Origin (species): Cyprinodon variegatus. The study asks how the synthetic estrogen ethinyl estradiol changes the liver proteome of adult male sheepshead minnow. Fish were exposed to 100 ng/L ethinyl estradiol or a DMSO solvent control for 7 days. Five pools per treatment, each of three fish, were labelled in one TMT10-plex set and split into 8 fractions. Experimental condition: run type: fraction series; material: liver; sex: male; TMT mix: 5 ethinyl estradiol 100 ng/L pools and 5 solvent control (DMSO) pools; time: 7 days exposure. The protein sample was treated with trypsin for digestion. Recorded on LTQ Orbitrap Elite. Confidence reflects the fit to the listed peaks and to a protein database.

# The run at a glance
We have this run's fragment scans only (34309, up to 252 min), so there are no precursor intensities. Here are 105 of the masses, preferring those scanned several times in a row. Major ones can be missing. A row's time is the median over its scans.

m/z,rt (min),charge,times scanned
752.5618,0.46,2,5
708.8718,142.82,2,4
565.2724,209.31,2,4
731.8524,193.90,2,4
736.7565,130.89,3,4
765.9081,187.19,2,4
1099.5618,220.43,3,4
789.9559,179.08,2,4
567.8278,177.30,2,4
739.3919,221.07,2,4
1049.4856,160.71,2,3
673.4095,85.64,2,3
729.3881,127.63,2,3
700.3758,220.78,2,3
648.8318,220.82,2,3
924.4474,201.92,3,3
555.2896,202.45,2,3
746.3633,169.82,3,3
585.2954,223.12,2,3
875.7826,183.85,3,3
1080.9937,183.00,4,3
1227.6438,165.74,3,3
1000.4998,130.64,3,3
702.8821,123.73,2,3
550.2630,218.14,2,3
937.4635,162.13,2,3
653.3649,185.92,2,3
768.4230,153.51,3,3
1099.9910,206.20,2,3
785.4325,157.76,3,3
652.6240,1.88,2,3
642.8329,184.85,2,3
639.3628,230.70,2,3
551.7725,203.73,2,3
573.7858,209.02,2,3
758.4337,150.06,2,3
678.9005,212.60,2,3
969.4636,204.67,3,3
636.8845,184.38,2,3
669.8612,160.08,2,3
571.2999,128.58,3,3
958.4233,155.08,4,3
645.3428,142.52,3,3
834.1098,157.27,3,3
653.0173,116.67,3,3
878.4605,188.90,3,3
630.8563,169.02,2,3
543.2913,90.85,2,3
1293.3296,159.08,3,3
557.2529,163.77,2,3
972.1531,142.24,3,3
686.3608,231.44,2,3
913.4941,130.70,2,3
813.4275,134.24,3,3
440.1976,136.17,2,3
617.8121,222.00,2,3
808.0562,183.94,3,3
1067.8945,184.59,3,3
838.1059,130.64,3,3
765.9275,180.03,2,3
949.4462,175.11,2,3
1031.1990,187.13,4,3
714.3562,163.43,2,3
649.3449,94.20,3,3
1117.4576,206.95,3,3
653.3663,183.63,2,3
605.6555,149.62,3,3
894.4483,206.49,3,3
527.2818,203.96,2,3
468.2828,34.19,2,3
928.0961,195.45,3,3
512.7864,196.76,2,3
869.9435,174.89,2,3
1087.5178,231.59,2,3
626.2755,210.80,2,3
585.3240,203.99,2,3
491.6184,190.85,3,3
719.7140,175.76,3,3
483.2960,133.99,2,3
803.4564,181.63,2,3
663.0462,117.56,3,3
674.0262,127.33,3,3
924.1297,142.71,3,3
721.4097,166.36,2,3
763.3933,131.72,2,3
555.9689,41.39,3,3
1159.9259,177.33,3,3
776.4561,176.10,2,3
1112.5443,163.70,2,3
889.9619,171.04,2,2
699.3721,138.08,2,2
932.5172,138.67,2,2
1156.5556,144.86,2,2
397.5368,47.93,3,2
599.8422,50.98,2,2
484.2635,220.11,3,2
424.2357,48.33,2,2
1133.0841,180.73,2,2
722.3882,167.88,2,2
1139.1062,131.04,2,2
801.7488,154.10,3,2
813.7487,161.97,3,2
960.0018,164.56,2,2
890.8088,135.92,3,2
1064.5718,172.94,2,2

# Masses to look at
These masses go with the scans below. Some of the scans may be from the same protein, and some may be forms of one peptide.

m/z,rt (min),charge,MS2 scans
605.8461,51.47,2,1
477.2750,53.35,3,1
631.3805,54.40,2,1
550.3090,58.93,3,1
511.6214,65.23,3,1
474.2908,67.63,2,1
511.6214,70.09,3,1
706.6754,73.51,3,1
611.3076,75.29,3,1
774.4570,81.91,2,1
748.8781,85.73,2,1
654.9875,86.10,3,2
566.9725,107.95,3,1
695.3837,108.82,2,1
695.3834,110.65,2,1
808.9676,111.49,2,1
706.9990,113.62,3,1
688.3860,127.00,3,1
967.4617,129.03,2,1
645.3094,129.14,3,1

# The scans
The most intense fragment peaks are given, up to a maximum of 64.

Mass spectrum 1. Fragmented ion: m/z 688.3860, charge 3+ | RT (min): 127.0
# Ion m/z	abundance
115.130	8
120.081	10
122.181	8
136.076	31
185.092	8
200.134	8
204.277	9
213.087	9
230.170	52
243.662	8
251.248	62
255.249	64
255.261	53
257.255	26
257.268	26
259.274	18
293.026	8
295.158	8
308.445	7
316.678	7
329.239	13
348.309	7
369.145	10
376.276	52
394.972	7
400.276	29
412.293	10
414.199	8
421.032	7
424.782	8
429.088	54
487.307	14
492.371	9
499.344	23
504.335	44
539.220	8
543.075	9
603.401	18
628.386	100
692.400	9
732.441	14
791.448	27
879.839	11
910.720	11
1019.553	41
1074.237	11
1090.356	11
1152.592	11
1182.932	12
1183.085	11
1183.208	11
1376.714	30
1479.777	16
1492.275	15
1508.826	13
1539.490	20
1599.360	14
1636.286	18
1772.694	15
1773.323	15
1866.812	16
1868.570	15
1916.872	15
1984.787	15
Marked peaks: 376.276 = y1 +K[TMT6plex]; 504.335 = y2 +Q; 603.401 = y3 +V; 732.441 = y4 +E; 329.239 = b1 +[TMT6plex]-V; 400.276 = b2 +A; 499.344 = b3 +V; 628.386 = b4 +E; 791.448 = b5 +Y; 1019.553 = b7 +LD; 487.307 = y2-NH3; 136.076 = imm(Y); 230.170 = whole tag
ID: [TMT6plex]-VAVEYLDPSQEVQK[TMT6plex]
Estimated confidence: 0.99
Close rivals: none close
Source protein: BUB3 mitotic checkpoint protein (BUB3, A0A3Q2D6W8)

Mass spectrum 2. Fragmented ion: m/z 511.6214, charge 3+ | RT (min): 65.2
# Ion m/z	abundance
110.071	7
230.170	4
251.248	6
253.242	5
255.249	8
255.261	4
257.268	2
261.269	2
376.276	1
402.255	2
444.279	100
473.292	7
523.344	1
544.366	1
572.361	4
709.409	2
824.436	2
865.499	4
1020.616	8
Marked peaks: 376.276 = y1 +K[TMT6plex]; 523.344 = y2 +F; 402.255 = b2 +[TMT6plex]-AT; 473.292 = b3 +A; 572.361 = b4 +V; 544.366 = a4; 110.071 = imm(H); 230.170 = whole tag
ID: [TMT6plex]-ATAVHN[Deamidated]GEFK[TMT6plex]
Estimated confidence: 0.98
Close rivals: none close
Source protein: Thioredoxin-dependent peroxide reductase, mitochondrial (A0A3Q2GBR6)

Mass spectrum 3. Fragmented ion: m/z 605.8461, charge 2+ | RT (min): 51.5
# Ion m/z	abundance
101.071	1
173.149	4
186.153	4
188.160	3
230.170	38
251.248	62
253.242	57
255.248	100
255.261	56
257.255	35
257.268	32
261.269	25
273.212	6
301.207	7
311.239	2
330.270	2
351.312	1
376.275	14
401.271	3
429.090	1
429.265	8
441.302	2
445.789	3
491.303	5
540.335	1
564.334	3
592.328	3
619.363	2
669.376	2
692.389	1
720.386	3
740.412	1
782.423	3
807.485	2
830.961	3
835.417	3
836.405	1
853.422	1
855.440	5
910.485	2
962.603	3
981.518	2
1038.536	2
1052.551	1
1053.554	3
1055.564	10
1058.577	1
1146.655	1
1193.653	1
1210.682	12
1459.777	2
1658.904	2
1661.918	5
Marked peaks: 376.275 = y1 +K[TMT6plex]; 491.303 = y2 +D; 619.363 = y4 +AG; 782.423 = y5 +Y; 910.485 = y6 +Q; 301.207 = b1 +[TMT6plex]-A; 429.265 = b2 +Q; 592.328 = b3 +Y; 720.386 = b5 +AG; 835.417 = b6 +D; 273.212 = a1; 401.271 = a2; 564.334 = a3; 692.389 = a5; 1210.682 = prec; 101.071 = imm(Q); 230.170 = whole tag
ID: [TMT6plex]-AQYAGDK[TMT6plex]
Estimated confidence: 0.90
Close rivals: none close
Source protein: Spectrin beta chain (A0A3Q2D1S4)

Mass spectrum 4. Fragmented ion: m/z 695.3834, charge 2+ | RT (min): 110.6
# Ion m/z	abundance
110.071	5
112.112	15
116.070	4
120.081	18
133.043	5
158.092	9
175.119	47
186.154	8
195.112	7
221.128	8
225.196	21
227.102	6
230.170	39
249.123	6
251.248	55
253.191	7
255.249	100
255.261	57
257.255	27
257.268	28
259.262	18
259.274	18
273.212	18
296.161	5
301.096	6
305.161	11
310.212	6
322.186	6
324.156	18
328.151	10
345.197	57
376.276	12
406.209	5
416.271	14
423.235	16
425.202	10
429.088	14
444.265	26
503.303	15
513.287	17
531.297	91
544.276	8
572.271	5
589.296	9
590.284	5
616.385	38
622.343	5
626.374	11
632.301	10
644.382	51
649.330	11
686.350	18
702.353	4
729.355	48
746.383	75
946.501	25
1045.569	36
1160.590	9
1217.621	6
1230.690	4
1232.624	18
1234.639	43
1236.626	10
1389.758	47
Marked peaks: 175.119 = y1 +R; 322.186 = y2 +F; 423.235 = y3 +T; 649.330 = y5 +PE; 746.383 = y6 +P; 946.501 = y8 +SI; 1045.569 = y9 +V; 345.197 = b1 +[TMT6plex]-D; 444.265 = b2 +V; 531.297 = b3 +S; 644.382 = b4 +I; 158.092 = y1-NH3; 305.161 = y2-NH3; 406.209 = y3-NH3; 632.301 = y5-NH3; 729.355 = y6-NH3; 513.287 = b3-H2O; 626.374 = b4-H2O; 416.271 = a2; 503.303 = a3; 616.385 = a4; 1389.758 = prec; 195.112 = int. PP; 221.128 = int. TF-CO; 227.102 = int. PE; 249.123 = int. TF; 324.156 = int. PPE; 328.151 = int. PET; 425.202 = int. PPET; 572.271 = int. PPETF; 120.081 = imm(F); 230.170 = whole tag
ID: [TMT6plex]-DVSIPPETFR
Estimated confidence: 0.99
Close rivals: none close
Source protein: Reticulon (A0A3Q2D1H2)

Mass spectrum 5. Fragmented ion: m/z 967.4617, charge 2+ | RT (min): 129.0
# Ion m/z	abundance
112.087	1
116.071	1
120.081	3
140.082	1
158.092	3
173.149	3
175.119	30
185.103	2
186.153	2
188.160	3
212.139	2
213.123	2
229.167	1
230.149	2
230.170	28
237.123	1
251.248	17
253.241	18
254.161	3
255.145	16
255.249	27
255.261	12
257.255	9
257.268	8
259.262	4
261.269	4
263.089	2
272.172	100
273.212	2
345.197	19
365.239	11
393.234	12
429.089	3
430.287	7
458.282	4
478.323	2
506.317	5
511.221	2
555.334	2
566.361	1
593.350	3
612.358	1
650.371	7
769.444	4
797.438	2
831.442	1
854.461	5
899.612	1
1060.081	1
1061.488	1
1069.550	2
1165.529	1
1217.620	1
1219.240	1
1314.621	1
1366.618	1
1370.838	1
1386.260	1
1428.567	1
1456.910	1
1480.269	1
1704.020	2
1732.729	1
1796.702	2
Marked peaks: 175.119 = y1 +R; 272.172 = y2 +P; 393.234 = b1 +[TMT6plex]-Y; 506.317 = b2 +L; 593.350 = b3 +S; 650.371 = b4 +G; 797.438 = b5 +F; 854.461 = b6 +G; 158.092 = y1-NH3; 254.161 = y2-H2O; 255.145 = y2-NH3; 1314.621 = b10-NH3; 365.239 = a1; 478.323 = a2; 769.444 = a5; 112.087 = imm(R-NH3); 120.081 = imm(F); 230.170 = whole tag
ID: [TMT6plex]-YLSGFGNEFSSEDPR
Estimated confidence: 0.99
Close rivals: none close
Source protein: Homogentisate 1,2-dioxygenase (A0A3Q2CKA6)

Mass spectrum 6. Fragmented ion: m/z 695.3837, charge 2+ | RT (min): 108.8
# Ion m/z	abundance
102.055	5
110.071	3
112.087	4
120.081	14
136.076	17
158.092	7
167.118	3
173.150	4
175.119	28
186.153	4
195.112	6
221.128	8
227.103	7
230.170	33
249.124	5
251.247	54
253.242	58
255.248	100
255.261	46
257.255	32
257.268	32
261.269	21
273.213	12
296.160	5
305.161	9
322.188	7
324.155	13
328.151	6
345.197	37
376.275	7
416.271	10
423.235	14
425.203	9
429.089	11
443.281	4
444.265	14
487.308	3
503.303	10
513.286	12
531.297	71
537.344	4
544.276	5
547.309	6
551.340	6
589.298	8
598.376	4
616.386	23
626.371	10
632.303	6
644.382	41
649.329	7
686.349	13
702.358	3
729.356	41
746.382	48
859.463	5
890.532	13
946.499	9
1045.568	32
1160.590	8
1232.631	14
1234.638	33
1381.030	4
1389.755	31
Same precursor as scan 4, but 2 min earlier. Recurring here: that scan's b4, y1, y2, y3, y5, y6, y8 and y9.
Marked peaks: 175.119 = y1 +R; 322.188 = y2 +F; 423.235 = y3 +T; 649.329 = y5 +PE; 746.382 = y6 +P; 859.463 = y7 +I; 946.499 = y8 +S; 1045.568 = y9 +V; 345.197 = b1 +[TMT6plex]-D; 444.265 = b2 +V; 531.297 = b3 +S; 644.382 = b4 +I; 158.092 = y1-NH3; 305.161 = y2-NH3; 632.303 = y5-NH3; 729.356 = y6-NH3; 513.286 = b3-H2O; 626.371 = b4-H2O; 416.271 = a2; 503.303 = a3; 616.386 = a4; 1389.755 = prec; 324.155 = int. PPE; 328.151 = int. PET; 425.203 = int. PPET; 102.055 = imm(E); 112.087 = imm(R-NH3); 120.081 = imm(F); 230.170 = whole tag
ID: [TMT6plex]-DVSIPPETFR
Estimated confidence: 0.99
Close rivals: none close
Source protein: Reticulon (A0A3Q2D1H2)

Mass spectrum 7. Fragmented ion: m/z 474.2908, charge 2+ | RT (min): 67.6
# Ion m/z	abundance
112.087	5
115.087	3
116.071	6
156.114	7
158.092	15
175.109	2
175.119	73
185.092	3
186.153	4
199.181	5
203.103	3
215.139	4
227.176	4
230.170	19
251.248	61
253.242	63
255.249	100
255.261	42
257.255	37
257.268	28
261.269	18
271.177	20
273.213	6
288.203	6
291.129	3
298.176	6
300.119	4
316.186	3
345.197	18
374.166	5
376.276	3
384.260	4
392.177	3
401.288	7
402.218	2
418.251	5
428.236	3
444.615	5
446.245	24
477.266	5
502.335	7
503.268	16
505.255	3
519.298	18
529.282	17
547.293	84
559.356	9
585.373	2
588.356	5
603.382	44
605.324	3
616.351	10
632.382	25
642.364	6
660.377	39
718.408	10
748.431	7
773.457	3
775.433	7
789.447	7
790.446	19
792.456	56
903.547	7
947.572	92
Marked peaks: no ion series assigned
ID: unknown

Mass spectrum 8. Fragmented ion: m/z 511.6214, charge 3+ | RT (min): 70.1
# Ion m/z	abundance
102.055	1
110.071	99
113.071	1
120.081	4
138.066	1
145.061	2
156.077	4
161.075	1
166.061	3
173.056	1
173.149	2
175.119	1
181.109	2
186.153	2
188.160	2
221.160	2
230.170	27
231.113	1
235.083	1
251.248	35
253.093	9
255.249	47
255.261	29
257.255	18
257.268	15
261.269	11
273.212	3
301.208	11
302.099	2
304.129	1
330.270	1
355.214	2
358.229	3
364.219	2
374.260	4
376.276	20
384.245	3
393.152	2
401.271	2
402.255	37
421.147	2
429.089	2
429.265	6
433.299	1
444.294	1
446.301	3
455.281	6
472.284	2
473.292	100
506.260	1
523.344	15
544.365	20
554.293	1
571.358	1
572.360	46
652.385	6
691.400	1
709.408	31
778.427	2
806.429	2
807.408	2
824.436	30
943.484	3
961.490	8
The same precursor as scan 2, but 5 min later. Recurring here: scan 2's b2, b3, b4, y1 and y2.
Marked peaks: 376.276 = y1 +K[TMT6plex]; 523.344 = y2 +F; 652.385 = y3 +E; 961.490 = y6 +HN[Deamidated]G; 301.208 = b1 +[TMT6plex]-A; 402.255 = b2 +T; 473.292 = b3 +A; 572.360 = b4 +V; 355.214 = b5^2+ +H; 691.400 = y4-H2O; 943.484 = y6-H2O; 384.245 = b2-H2O; 455.281 = b3-H2O; 806.429 = b6-H2O; 273.212 = a1; 374.260 = a2; 544.365 = a4; 145.061 = int. N[Deamidated]G-CO; 173.056 = int. N[Deamidated]G; 253.093 = int. HN[Deamidated]; 302.099 = int. N[Deamidated]GE; 102.055 = imm(E); 110.071 = imm(H); 120.081 = imm(F); 230.170 = whole tag
ID: [TMT6plex]-ATAVHN[Deamidated]GEFK[TMT6plex]
Estimated confidence: 0.99
Close rivals: none close
Source protein: Thioredoxin-dependent peroxide reductase, mitochondrial (A0A3Q2GBR6)

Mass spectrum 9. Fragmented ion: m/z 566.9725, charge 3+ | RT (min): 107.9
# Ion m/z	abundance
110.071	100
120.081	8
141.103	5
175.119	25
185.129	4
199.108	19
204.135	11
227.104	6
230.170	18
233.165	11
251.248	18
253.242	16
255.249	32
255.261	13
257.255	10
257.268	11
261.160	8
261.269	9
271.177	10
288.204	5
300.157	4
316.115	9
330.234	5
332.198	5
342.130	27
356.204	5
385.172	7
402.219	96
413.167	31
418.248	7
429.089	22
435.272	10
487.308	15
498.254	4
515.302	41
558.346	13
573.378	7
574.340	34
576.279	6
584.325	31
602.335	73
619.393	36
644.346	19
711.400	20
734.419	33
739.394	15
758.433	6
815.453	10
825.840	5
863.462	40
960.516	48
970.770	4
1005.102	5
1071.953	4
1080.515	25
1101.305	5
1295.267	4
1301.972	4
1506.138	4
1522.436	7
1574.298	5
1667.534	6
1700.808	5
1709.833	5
Marked peaks: 175.119 = y1 +R; 288.204 = y2 +I; 435.272 = y3 +F; 619.393 = y5 +AI; 734.419 = y6 +D; 863.462 = y7 +E; 960.516 = y8 +P; 402.219 = b2 +[TMT6plex]-GD; 515.302 = b3 +I; 602.335 = b4 +S; 739.394 = b5 +H; 1080.515 = b8 +PED; 576.279 = b9^2+ +A; 271.177 = y2-NH3; 418.248 = y3-NH3; 584.325 = b4-H2O; 487.308 = a3; 574.340 = a4; 711.400 = a5; 185.129 = int. AI; 199.108 = int. PE-CO; 227.104 = int. PE; 233.165 = int. IF-CO; 261.160 = int. IF; 300.157 = int. DAI; 316.115 = int. EDA; 332.198 = int. AIF; 342.130 = int. PED; 413.167 = int. PEDA; 110.071 = imm(H); 120.081 = imm(F); 230.170 = whole tag
ID: [TMT6plex]-GDISHPEDAIFIR
Estimated confidence: 0.99
Close rivals: none close
Source protein: BUB3 mitotic checkpoint protein (BUB3, A0A3Q2D6W8)

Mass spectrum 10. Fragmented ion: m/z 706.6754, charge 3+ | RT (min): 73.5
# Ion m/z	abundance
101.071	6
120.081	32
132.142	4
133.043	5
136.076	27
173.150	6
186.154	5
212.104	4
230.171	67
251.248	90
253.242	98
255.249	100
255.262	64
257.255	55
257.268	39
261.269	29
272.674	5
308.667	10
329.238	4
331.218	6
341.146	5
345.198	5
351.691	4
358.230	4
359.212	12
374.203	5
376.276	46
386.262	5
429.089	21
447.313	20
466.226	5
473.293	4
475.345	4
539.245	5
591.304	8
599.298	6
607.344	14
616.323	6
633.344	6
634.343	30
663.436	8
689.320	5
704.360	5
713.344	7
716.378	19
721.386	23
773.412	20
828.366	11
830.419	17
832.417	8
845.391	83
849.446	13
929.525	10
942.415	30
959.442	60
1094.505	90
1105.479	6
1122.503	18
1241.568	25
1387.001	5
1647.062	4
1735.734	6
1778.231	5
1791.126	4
Marked peaks: 376.276 = y1 +K[TMT6plex]; 447.313 = y2 +A; 607.344 = y3 +C[Carbamidomethyl]; 721.386 = y4 +N; 849.446 = y5 +Q; 345.198 = b1 +[TMT6plex]-D; 616.323 = b3 +RD; 308.667 = b3^2+; 845.391 = b5 +ND; 959.442 = b6 +N; 1122.503 = b7 +Y; 704.360 = y4-NH3; 832.417 = y5-NH3; 599.298 = b3-NH3; 713.344 = b4-NH3; 828.366 = b5-NH3; 942.415 = b6-NH3; 1105.479 = b7-NH3; 1094.505 = a7; 101.071 = imm(Q); 120.081 = imm(F); 133.043 = imm(C(cam)); 136.076 = imm(Y); 230.171 = whole tag
ID: [TMT6plex]-DRDNDNYFQNC[Carbamidomethyl]AK[TMT6plex]
Estimated confidence: 0.99
Close rivals: none close
Source protein: Zgc:194887 (A0A3Q2EEH6)

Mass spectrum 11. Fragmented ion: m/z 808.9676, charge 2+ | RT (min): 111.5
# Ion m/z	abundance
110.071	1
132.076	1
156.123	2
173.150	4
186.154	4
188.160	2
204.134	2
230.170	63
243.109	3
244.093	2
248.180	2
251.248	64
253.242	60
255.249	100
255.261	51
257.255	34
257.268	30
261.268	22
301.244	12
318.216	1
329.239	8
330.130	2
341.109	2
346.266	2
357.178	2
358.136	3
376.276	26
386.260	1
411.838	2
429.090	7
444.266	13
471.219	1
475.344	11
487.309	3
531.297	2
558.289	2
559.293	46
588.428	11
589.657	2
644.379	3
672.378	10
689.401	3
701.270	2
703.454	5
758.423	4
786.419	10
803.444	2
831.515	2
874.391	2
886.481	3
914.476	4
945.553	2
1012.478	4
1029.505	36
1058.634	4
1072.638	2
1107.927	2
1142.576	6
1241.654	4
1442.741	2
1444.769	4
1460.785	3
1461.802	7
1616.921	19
Marked peaks: 376.276 = y1 +K[TMT6plex]; 475.344 = y2 +V; 588.428 = y3 +I; 703.454 = y4 +D; 831.515 = y5 +Q; 945.553 = y6 +N; 1058.634 = y7 +L; 329.239 = b1 +[TMT6plex]-V; 444.266 = b2 +D; 559.293 = b3 +D; 672.378 = b4 +L; 786.419 = b5 +N; 914.476 = b6 +Q; 1029.505 = b7 +D; 1241.654 = b9 +IV; 1012.478 = b7-NH3; 301.244 = a1; 531.297 = a3; 644.379 = a4; 758.423 = a5; 886.481 = a6; 1616.921 = prec; 357.178 = int. QDI; 358.136 = int. NQD; 471.219 = int. DLNQ; 230.170 = whole tag
ID: [TMT6plex]-VDDLNQDIVK[TMT6plex]
Estimated confidence: 0.99
Close rivals: none close
Source protein: Eukaryotic translation initiation factor 3 subunit H (EIF3H, A0A3Q2EHE6)

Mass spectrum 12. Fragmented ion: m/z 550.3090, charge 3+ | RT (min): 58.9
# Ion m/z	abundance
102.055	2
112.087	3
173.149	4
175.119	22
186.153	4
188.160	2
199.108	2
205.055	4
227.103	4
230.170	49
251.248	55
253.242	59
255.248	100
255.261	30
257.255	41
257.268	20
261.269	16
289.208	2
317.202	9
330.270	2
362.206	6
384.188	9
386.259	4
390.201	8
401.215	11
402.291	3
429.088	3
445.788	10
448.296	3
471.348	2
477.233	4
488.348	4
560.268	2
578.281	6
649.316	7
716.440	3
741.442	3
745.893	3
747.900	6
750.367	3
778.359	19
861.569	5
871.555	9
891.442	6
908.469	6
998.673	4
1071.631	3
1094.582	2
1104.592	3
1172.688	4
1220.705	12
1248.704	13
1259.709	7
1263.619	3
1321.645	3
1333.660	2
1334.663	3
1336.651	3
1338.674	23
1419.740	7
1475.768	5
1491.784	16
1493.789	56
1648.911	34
Marked peaks: 175.119 = y1 +R; 401.215 = y3 +PE; 871.555 = y5 +LK[TMT6plex]; 1071.631 = y7 +AE; 1172.688 = y8 +T; 1259.709 = y9 +S; 390.201 = b1 +[TMT6plex]-C[Carbamidomethyl]; 477.233 = b2 +S; 578.281 = b3 +T; 649.316 = b4 +A; 778.359 = b5 +E; 891.442 = b6 +L; 1248.704 = b7 +K[TMT6plex]; 384.188 = y3-NH3; 741.442 = y4-NH3; 560.268 = b3-H2O; 362.206 = a1; 750.367 = a5; 1220.705 = a7; 1648.911 = prec; 102.055 = imm(E); 112.087 = imm(R-NH3); 230.170 = whole tag
ID: [TMT6plex]-C[Carbamidomethyl]STAELK[TMT6plex]PER
Estimated confidence: 0.99
Close rivals: none close
Source protein: Homogentisate 1,2-dioxygenase (A0A3Q2CKA6)

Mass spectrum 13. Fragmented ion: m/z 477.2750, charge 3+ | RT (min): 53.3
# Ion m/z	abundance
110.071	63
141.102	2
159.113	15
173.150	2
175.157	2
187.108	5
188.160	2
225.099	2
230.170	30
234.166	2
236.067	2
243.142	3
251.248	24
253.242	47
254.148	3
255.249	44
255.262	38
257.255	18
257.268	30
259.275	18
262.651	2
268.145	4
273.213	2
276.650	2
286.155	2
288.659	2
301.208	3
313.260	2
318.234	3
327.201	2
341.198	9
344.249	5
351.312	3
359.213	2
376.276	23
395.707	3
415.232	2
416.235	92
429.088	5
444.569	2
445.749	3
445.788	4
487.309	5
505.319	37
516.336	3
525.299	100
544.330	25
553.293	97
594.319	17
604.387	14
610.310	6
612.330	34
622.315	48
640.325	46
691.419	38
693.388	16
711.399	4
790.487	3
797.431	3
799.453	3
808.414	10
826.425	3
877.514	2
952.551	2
Marked peaks: 376.276 = y1 +K[TMT6plex]; 505.319 = y2 +E; 604.387 = y3 +V; 691.419 = y4 +S; 790.487 = y5 +V; 877.514 = y6 +S; 301.208 = b1 +[TMT6plex]-A; 416.235 = b2 +D; 553.293 = b3 +H; 640.325 = b4 +S; 826.425 = b6 +VS; 487.309 = y2-H2O; 268.145 = b3-H2O^2+; 622.315 = b4-H2O; 808.414 = b6-H2O; 273.213 = a1; 525.299 = a3; 612.330 = a4; 159.113 = int. SV-CO; 187.108 = int. SV; 225.099 = int. HS; 110.071 = imm(H); 230.170 = whole tag
ID: [TMT6plex]-ADHSVSVEK[TMT6plex]
Estimated confidence: 0.99
Close rivals: none close
Source protein: 14 kDa phosphohistidine phosphatase (A0A3Q2DMU8)

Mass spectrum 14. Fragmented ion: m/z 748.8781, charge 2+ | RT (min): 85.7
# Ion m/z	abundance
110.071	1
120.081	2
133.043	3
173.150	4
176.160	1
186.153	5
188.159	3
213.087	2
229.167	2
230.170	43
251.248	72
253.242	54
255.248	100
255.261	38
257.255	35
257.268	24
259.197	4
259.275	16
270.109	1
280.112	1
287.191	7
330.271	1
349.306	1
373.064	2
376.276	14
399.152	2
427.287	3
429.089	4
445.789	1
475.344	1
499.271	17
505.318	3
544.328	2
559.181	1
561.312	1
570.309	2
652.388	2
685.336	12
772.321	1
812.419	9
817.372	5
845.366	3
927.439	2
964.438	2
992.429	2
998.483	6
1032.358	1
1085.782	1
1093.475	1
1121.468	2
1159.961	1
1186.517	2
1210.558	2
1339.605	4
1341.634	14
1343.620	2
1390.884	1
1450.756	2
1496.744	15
Marked peaks: 376.276 = y1 +K[TMT6plex]; 505.318 = y2 +E; 652.388 = y3 +F; 812.419 = y4 +C[Carbamidomethyl]; 927.439 = y5 +D; 998.483 = y6 +A; 1210.558 = y8 +PD; 287.191 = b1 +[TMT6plex]-G; 499.271 = b3 +PD; 570.309 = b4 +A; 685.336 = b5 +D; 845.366 = b6 +C[Carbamidomethyl]; 992.429 = b7 +F; 1121.468 = b8 +E; 259.197 = a1; 817.372 = a6; 964.438 = a7; 1093.475 = a8; 1496.744 = prec; 120.081 = imm(F); 133.043 = imm(C(cam)); 230.170 = whole tag
ID: [TMT6plex]-GPDADC[Carbamidomethyl]FEK[TMT6plex]
Estimated confidence: 0.99
Close rivals: none close
Source protein: Homogentisate 1,2-dioxygenase (A0A3Q2CKA6)

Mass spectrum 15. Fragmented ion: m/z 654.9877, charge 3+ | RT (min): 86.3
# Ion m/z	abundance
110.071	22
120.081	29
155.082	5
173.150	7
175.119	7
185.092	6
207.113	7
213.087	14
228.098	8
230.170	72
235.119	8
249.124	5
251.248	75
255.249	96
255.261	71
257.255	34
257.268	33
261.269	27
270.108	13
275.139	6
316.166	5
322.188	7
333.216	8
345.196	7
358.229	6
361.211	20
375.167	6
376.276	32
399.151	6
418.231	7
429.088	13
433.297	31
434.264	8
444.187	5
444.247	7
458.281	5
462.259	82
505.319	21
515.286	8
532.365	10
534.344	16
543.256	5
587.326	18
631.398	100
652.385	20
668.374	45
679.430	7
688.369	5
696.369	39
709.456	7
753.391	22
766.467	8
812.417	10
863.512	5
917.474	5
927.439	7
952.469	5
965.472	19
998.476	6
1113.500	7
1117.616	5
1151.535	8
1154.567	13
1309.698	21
Compared with scan 14, the neutral mass is about 466.20 Da heavier. Shared peaks include that scan's y1, y2, y3, y4, y5 and y6. Moved by the same mass: that scan's b1 to 753.391 (b5 here), b3 to 965.472 (b7 here), b5 to 1151.535 (b9 here).
Marked peaks: 376.276 = y1 +K[TMT6plex]; 505.319 = y2 +E; 652.385 = y3 +F; 812.417 = y4 +C[Carbamidomethyl]; 927.439 = y5 +D; 998.476 = y6 +A; 1113.500 = y7 +D; 361.211 = b1 +[TMT6plex]-M; 462.259 = b2 +T; 696.369 = b4 +PH; 753.391 = b5 +G; 965.472 = b7 +PD; 1151.535 = b9 +AD; 444.247 = b2-H2O; 333.216 = a1; 434.264 = a2; 668.374 = a4; 270.108 = int. GPD; 399.151 = int. PDAD; 110.071 = imm(H); 120.081 = imm(F); 230.170 = whole tag
ID: [TMT6plex]-MTPHGPDADC[Carbamidomethyl]FEK[TMT6plex]
Estimated confidence: 0.99
Close rivals: none close
Source protein: Homogentisate 1,2-dioxygenase (A0A3Q2CKA6)

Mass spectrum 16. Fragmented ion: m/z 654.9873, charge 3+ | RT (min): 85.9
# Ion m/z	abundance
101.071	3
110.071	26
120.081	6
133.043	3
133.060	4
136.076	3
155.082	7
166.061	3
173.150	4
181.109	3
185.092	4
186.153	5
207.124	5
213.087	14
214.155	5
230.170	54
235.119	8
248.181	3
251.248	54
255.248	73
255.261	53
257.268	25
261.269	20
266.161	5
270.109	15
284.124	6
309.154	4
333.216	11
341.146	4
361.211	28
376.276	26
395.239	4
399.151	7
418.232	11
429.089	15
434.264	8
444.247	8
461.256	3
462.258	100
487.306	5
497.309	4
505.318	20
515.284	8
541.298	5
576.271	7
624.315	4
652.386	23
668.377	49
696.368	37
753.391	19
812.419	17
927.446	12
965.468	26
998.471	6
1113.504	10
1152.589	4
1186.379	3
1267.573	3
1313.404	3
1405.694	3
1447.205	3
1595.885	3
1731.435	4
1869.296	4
The same precursor as scan 15 and at about the same time. The peaks in common include that scan's b7, y1, y2, y3, y4, y5, y6 and y7.
Marked peaks: 376.276 = y1 +K[TMT6plex]; 505.318 = y2 +E; 652.386 = y3 +F; 812.419 = y4 +C[Carbamidomethyl]; 927.446 = y5 +D; 998.471 = y6 +A; 1113.504 = y7 +D; 1267.573 = y9 +GP; 361.211 = b1 +[TMT6plex]-M; 462.258 = b2 +T; 696.368 = b4 +PH; 753.391 = b5 +G; 965.468 = b7 +PD; 576.271 = b9^2+ +AD; 487.306 = y2-H2O; 444.247 = b2-H2O; 541.298 = b3-H2O; 333.216 = a1; 434.264 = a2; 668.377 = a4; 155.082 = int. GP; 185.092 = int. PD-CO; 207.124 = int. PH-CO; 213.087 = int. PD; 235.119 = int. PH; 270.109 = int. GPD; 284.124 = int. PDA; 341.146 = int. GPDA; 399.151 = int. PDAD; 110.071 = imm(H); 120.081 = imm(F); 133.043 = imm(C(cam)); 230.170 = whole tag
ID: [TMT6plex]-MTPHGPDADC[Carbamidomethyl]FEK[TMT6plex]
Estimated confidence: 0.99
Close rivals: none close
Source protein: Homogentisate 1,2-dioxygenase (A0A3Q2CKA6)

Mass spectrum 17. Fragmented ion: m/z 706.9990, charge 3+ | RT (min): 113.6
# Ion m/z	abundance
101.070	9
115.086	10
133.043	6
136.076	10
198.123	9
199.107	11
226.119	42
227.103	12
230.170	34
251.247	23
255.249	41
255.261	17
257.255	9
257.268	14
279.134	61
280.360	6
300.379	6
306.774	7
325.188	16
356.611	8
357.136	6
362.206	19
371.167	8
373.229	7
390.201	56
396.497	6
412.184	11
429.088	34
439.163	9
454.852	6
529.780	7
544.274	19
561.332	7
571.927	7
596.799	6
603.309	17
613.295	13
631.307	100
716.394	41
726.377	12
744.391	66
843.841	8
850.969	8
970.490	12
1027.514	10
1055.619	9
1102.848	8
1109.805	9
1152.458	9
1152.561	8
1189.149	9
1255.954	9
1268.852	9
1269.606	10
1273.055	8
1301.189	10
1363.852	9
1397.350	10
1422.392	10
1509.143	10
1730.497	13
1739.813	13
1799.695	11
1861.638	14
Marked peaks: 279.134 = y2 +PY; 439.163 = y3 +C[Carbamidomethyl]; 390.201 = b1 +[TMT6plex]-C[Carbamidomethyl]; 544.274 = b3 +PG; 631.307 = b4 +S; 744.391 = b5 +L; 970.490 = b7 +PE; 1027.514 = b8 +G; 1269.606 = b10 +QN; 613.295 = b4-H2O; 726.377 = b5-H2O; 362.206 = a1; 603.309 = a4; 716.394 = a5; 325.188 = int. PQV; 412.184 = int. PEGQ; 101.070 = imm(Q); 133.043 = imm(C(cam)); 136.076 = imm(Y); 230.170 = whole tag
ID: [TMT6plex]-C[Carbamidomethyl]PGSLPEGQNSPQVC[Carbamidomethyl]PY
Estimated confidence: 0.99
Close rivals: none close
Source protein: Homogentisate 1,2-dioxygenase (A0A3Q2CKA6)

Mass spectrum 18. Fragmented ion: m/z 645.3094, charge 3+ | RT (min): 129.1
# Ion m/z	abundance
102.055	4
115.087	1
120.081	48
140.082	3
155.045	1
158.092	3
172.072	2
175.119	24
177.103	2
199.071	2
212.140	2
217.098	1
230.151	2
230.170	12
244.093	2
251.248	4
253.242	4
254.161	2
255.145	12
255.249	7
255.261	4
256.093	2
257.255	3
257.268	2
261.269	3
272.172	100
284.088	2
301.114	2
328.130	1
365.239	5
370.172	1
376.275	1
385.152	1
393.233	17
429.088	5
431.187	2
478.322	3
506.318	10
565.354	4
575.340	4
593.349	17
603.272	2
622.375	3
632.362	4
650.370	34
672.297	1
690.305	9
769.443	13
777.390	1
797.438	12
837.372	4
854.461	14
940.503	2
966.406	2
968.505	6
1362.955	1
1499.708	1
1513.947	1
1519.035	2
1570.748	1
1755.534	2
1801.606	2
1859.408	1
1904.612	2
Same neutral mass as scan 5, in a different charge state and at about the same time. The peaks in common include scan 5's b1, b2, b3, b4, b5, b6, y1 and y2.
Marked peaks: 175.119 = y1 +R; 272.172 = y2 +P; 603.272 = y5 +SED; 690.305 = y6 +S; 837.372 = y7 +F; 393.233 = b1 +[TMT6plex]-Y; 506.318 = b2 +L; 593.349 = b3 +S; 650.370 = b4 +G; 797.438 = b5 +F; 854.461 = b6 +G; 968.505 = b7 +N; 158.092 = y1-NH3; 254.161 = y2-H2O; 255.145 = y2-NH3; 370.172 = y3-NH3; 672.297 = y6-H2O; 575.340 = b3-H2O; 632.362 = b4-H2O; 365.239 = a1; 478.322 = a2; 565.354 = a3; 622.375 = a4; 769.443 = a5; 940.503 = a7; 172.072 = int. GN; 244.093 = int. NE; 301.114 = int. GNE; 102.055 = imm(E); 120.081 = imm(F); 230.170 = whole tag
ID: [TMT6plex]-YLSGFGNEFSSEDPR
Estimated confidence: 0.99
Close rivals: none close
Source protein: Homogentisate 1,2-dioxygenase (A0A3Q2CKA6)

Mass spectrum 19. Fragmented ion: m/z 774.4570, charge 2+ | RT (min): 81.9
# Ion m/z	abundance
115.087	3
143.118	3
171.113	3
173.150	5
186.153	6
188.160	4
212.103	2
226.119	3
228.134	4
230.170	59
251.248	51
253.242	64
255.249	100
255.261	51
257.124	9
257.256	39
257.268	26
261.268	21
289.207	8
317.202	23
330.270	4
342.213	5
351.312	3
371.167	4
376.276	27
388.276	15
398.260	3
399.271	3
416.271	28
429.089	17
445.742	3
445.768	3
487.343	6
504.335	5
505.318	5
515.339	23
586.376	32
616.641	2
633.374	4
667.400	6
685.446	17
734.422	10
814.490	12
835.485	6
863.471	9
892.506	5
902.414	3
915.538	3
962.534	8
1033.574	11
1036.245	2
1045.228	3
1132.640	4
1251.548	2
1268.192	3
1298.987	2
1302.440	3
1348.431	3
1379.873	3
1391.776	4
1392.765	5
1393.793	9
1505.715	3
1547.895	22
Marked peaks: 376.276 = y1 +K[TMT6plex]; 505.318 = y2 +E; 633.374 = y3 +Q; 734.422 = y4 +T; 863.471 = y5 +E; 962.534 = y6 +V; 1033.574 = y7 +A; 1132.640 = y8 +V; 317.202 = b1 +[TMT6plex]-S; 416.271 = b2 +V; 515.339 = b3 +V; 586.376 = b4 +A; 685.446 = b5 +V; 814.490 = b6 +E; 915.538 = b7 +T; 398.260 = b2-H2O; 289.207 = a1; 388.276 = a2; 487.343 = a3; 1547.895 = prec; 230.170 = whole tag
ID: [TMT6plex]-SVVAVETQEK[TMT6plex]
Estimated confidence: 0.99
Close rivals: none close
Source protein: Peroxisomal bifunctional enzyme (A0A3Q2CEX9)

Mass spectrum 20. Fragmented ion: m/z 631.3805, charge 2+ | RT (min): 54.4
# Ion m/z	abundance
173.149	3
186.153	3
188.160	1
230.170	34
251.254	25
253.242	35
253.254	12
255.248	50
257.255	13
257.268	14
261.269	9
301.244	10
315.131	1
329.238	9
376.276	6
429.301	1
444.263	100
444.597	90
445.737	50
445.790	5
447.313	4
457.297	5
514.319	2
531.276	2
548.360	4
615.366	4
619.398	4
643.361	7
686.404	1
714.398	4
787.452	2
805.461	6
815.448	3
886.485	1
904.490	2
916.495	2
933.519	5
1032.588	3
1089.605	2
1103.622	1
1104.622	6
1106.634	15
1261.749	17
Marked peaks: 376.276 = y1 +K[TMT6plex]; 447.313 = y2 +A; 548.360 = y3 +T; 619.398 = y4 +A; 805.461 = y6 +GE; 933.519 = y7 +Q; 329.238 = b1 +[TMT6plex]-V; 457.297 = b2 +Q; 514.319 = b3 +G; 643.361 = b4 +E; 714.398 = b5 +A; 815.448 = b6 +T; 886.485 = b7 +A; 787.452 = y6-H2O; 916.495 = y7-NH3; 301.244 = a1; 429.301 = a2; 615.366 = a4; 686.404 = a5; 1261.749 = prec; 230.170 = whole tag
ID: [TMT6plex]-VQGEATAK[TMT6plex]
Estimated confidence: 0.90
Close rivals: none close
Source protein: Nascent polypeptide associated complex subunit alpha (A0A3Q2EAH5)

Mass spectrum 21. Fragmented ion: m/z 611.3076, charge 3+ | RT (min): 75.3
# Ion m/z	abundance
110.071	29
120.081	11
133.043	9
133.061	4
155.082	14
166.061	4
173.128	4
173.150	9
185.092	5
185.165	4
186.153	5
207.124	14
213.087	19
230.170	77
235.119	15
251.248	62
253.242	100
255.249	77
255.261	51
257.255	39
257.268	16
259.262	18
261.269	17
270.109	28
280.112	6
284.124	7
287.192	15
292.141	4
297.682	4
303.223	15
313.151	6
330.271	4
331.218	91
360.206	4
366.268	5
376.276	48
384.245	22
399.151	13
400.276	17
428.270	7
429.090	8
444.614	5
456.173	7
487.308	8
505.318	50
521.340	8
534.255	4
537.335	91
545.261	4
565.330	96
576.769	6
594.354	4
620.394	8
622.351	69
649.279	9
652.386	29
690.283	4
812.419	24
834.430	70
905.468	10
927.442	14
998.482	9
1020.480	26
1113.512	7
Against scan 16, the neutral mass is about 131.04 Da lighter. The peaks in common include that scan's y1, y2, y3, y4, y5, y6 and y7. Shifted by that mass: that scan's b2 to 331.218 (b1 here), b4 to 565.330 (b3 here), b5 to 622.351 (b4 here), b7 to 834.430 (b6 here).
Marked peaks: 376.276 = y1 +K[TMT6plex]; 505.318 = y2 +E; 652.386 = y3 +F; 812.419 = y4 +C[Carbamidomethyl]; 927.442 = y5 +D; 998.482 = y6 +A; 1113.512 = y7 +D; 331.218 = b1 +[TMT6plex]-T; 428.270 = b2 +P; 565.330 = b3 +H; 622.351 = b4 +G; 360.206 = b5^2+ +P; 834.430 = b6 +D; 905.468 = b7 +A; 487.308 = y2-H2O; 303.223 = a1; 400.276 = a2; 537.335 = a3; 594.354 = a4; 155.082 = int. GP; 185.092 = int. PD-CO; 207.124 = int. PH-CO; 213.087 = int. PD; 235.119 = int. PH; 270.109 = int. GPD; 284.124 = int. PDA; 292.141 = int. PHG; 399.151 = int. PDAD; 110.071 = imm(H); 120.081 = imm(F); 133.043 = imm(C(cam)); 230.170 = whole tag
ID: [TMT6plex]-TPHGPDADC[Carbamidomethyl]FEK[TMT6plex]
Estimated confidence: 0.99
Close rivals: none close
Source protein: Homogentisate 1,2-dioxygenase (A0A3Q2CKA6)

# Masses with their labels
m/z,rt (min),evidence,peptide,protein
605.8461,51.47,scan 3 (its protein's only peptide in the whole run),[TMT6plex]-AQYAGDK[TMT6plex],Spectrin beta chain (A0A3Q2D1S4) (rests on one peptide)
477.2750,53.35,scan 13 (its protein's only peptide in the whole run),[TMT6plex]-ADHSVSVEK[TMT6plex],14 kDa phosphohistidine phosphatase (A0A3Q2DMU8) (rests on one peptide)
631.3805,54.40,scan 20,[TMT6plex]-VQGEATAK[TMT6plex],Nascent polypeptide associated complex subunit alpha (A0A3Q2EAH5)
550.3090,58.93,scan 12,[TMT6plex]-C[Carbamidomethyl]STAELK[TMT6plex]PER,"Homogentisate 1,2-dioxygenase (A0A3Q2CKA6)"
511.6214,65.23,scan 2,[TMT6plex]-ATAVHN[Deamidated]GEFK[TMT6plex],"Thioredoxin-dependent peroxide reductase, mitochondrial (A0A3Q2GBR6)"
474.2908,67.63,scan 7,not assigned,-
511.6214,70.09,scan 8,[TMT6plex]-ATAVHN[Deamidated]GEFK[TMT6plex],"Thioredoxin-dependent peroxide reductase, mitochondrial (A0A3Q2GBR6)"
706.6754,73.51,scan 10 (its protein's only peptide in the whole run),[TMT6plex]-DRDNDNYFQNC[Carbamidomethyl]AK[TMT6plex],Zgc:194887 (A0A3Q2EEH6) (rests on one peptide)
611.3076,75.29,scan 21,[TMT6plex]-TPHGPDADC[Carbamidomethyl]FEK[TMT6plex],"Homogentisate 1,2-dioxygenase (A0A3Q2CKA6)"
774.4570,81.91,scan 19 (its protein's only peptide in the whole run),[TMT6plex]-SVVAVETQEK[TMT6plex],Peroxisomal bifunctional enzyme (A0A3Q2CEX9) (rests on one peptide)
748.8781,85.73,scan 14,[TMT6plex]-GPDADC[Carbamidomethyl]FEK[TMT6plex],"Homogentisate 1,2-dioxygenase (A0A3Q2CKA6)"
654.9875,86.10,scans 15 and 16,[TMT6plex]-MTPHGPDADC[Carbamidomethyl]FEK[TMT6plex],"Homogentisate 1,2-dioxygenase (A0A3Q2CKA6)"
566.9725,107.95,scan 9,[TMT6plex]-GDISHPEDAIFIR,BUB3
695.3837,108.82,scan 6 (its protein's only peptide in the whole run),[TMT6plex]-DVSIPPETFR,Reticulon (A0A3Q2D1H2) (rests on one peptide)
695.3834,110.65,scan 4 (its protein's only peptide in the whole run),[TMT6plex]-DVSIPPETFR,Reticulon (A0A3Q2D1H2) (rests on one peptide)
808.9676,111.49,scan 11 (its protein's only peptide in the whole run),[TMT6plex]-VDDLNQDIVK[TMT6plex],EIF3H (rests on one peptide)
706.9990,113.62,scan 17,[TMT6plex]-C[Carbamidomethyl]PGSLPEGQNSPQVC[Carbamidomethyl]PY,"Homogentisate 1,2-dioxygenase (A0A3Q2CKA6)"
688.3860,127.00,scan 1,[TMT6plex]-VAVEYLDPSQEVQK[TMT6plex],BUB3
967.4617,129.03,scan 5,[TMT6plex]-YLSGFGNEFSSEDPR,"Homogentisate 1,2-dioxygenase (A0A3Q2CKA6)"
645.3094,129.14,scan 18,[TMT6plex]-YLSGFGNEFSSEDPR,"Homogentisate 1,2-dioxygenase (A0A3Q2CKA6)"

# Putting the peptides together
- Scans 1 and 9: 2 peptides of BUB3 mitotic checkpoint protein (BUB3, A0A3Q2D6W8). These scans cover residues 93-106 and 192-204 of its 216 residues.
- Scans 5, 12, 14, 15, 16, 17, 18 and 21: 6 peptides of Homogentisate 1,2-dioxygenase (A0A3Q2CKA6). These scans cover residues 6-37 and 368-390 of its 443 residues.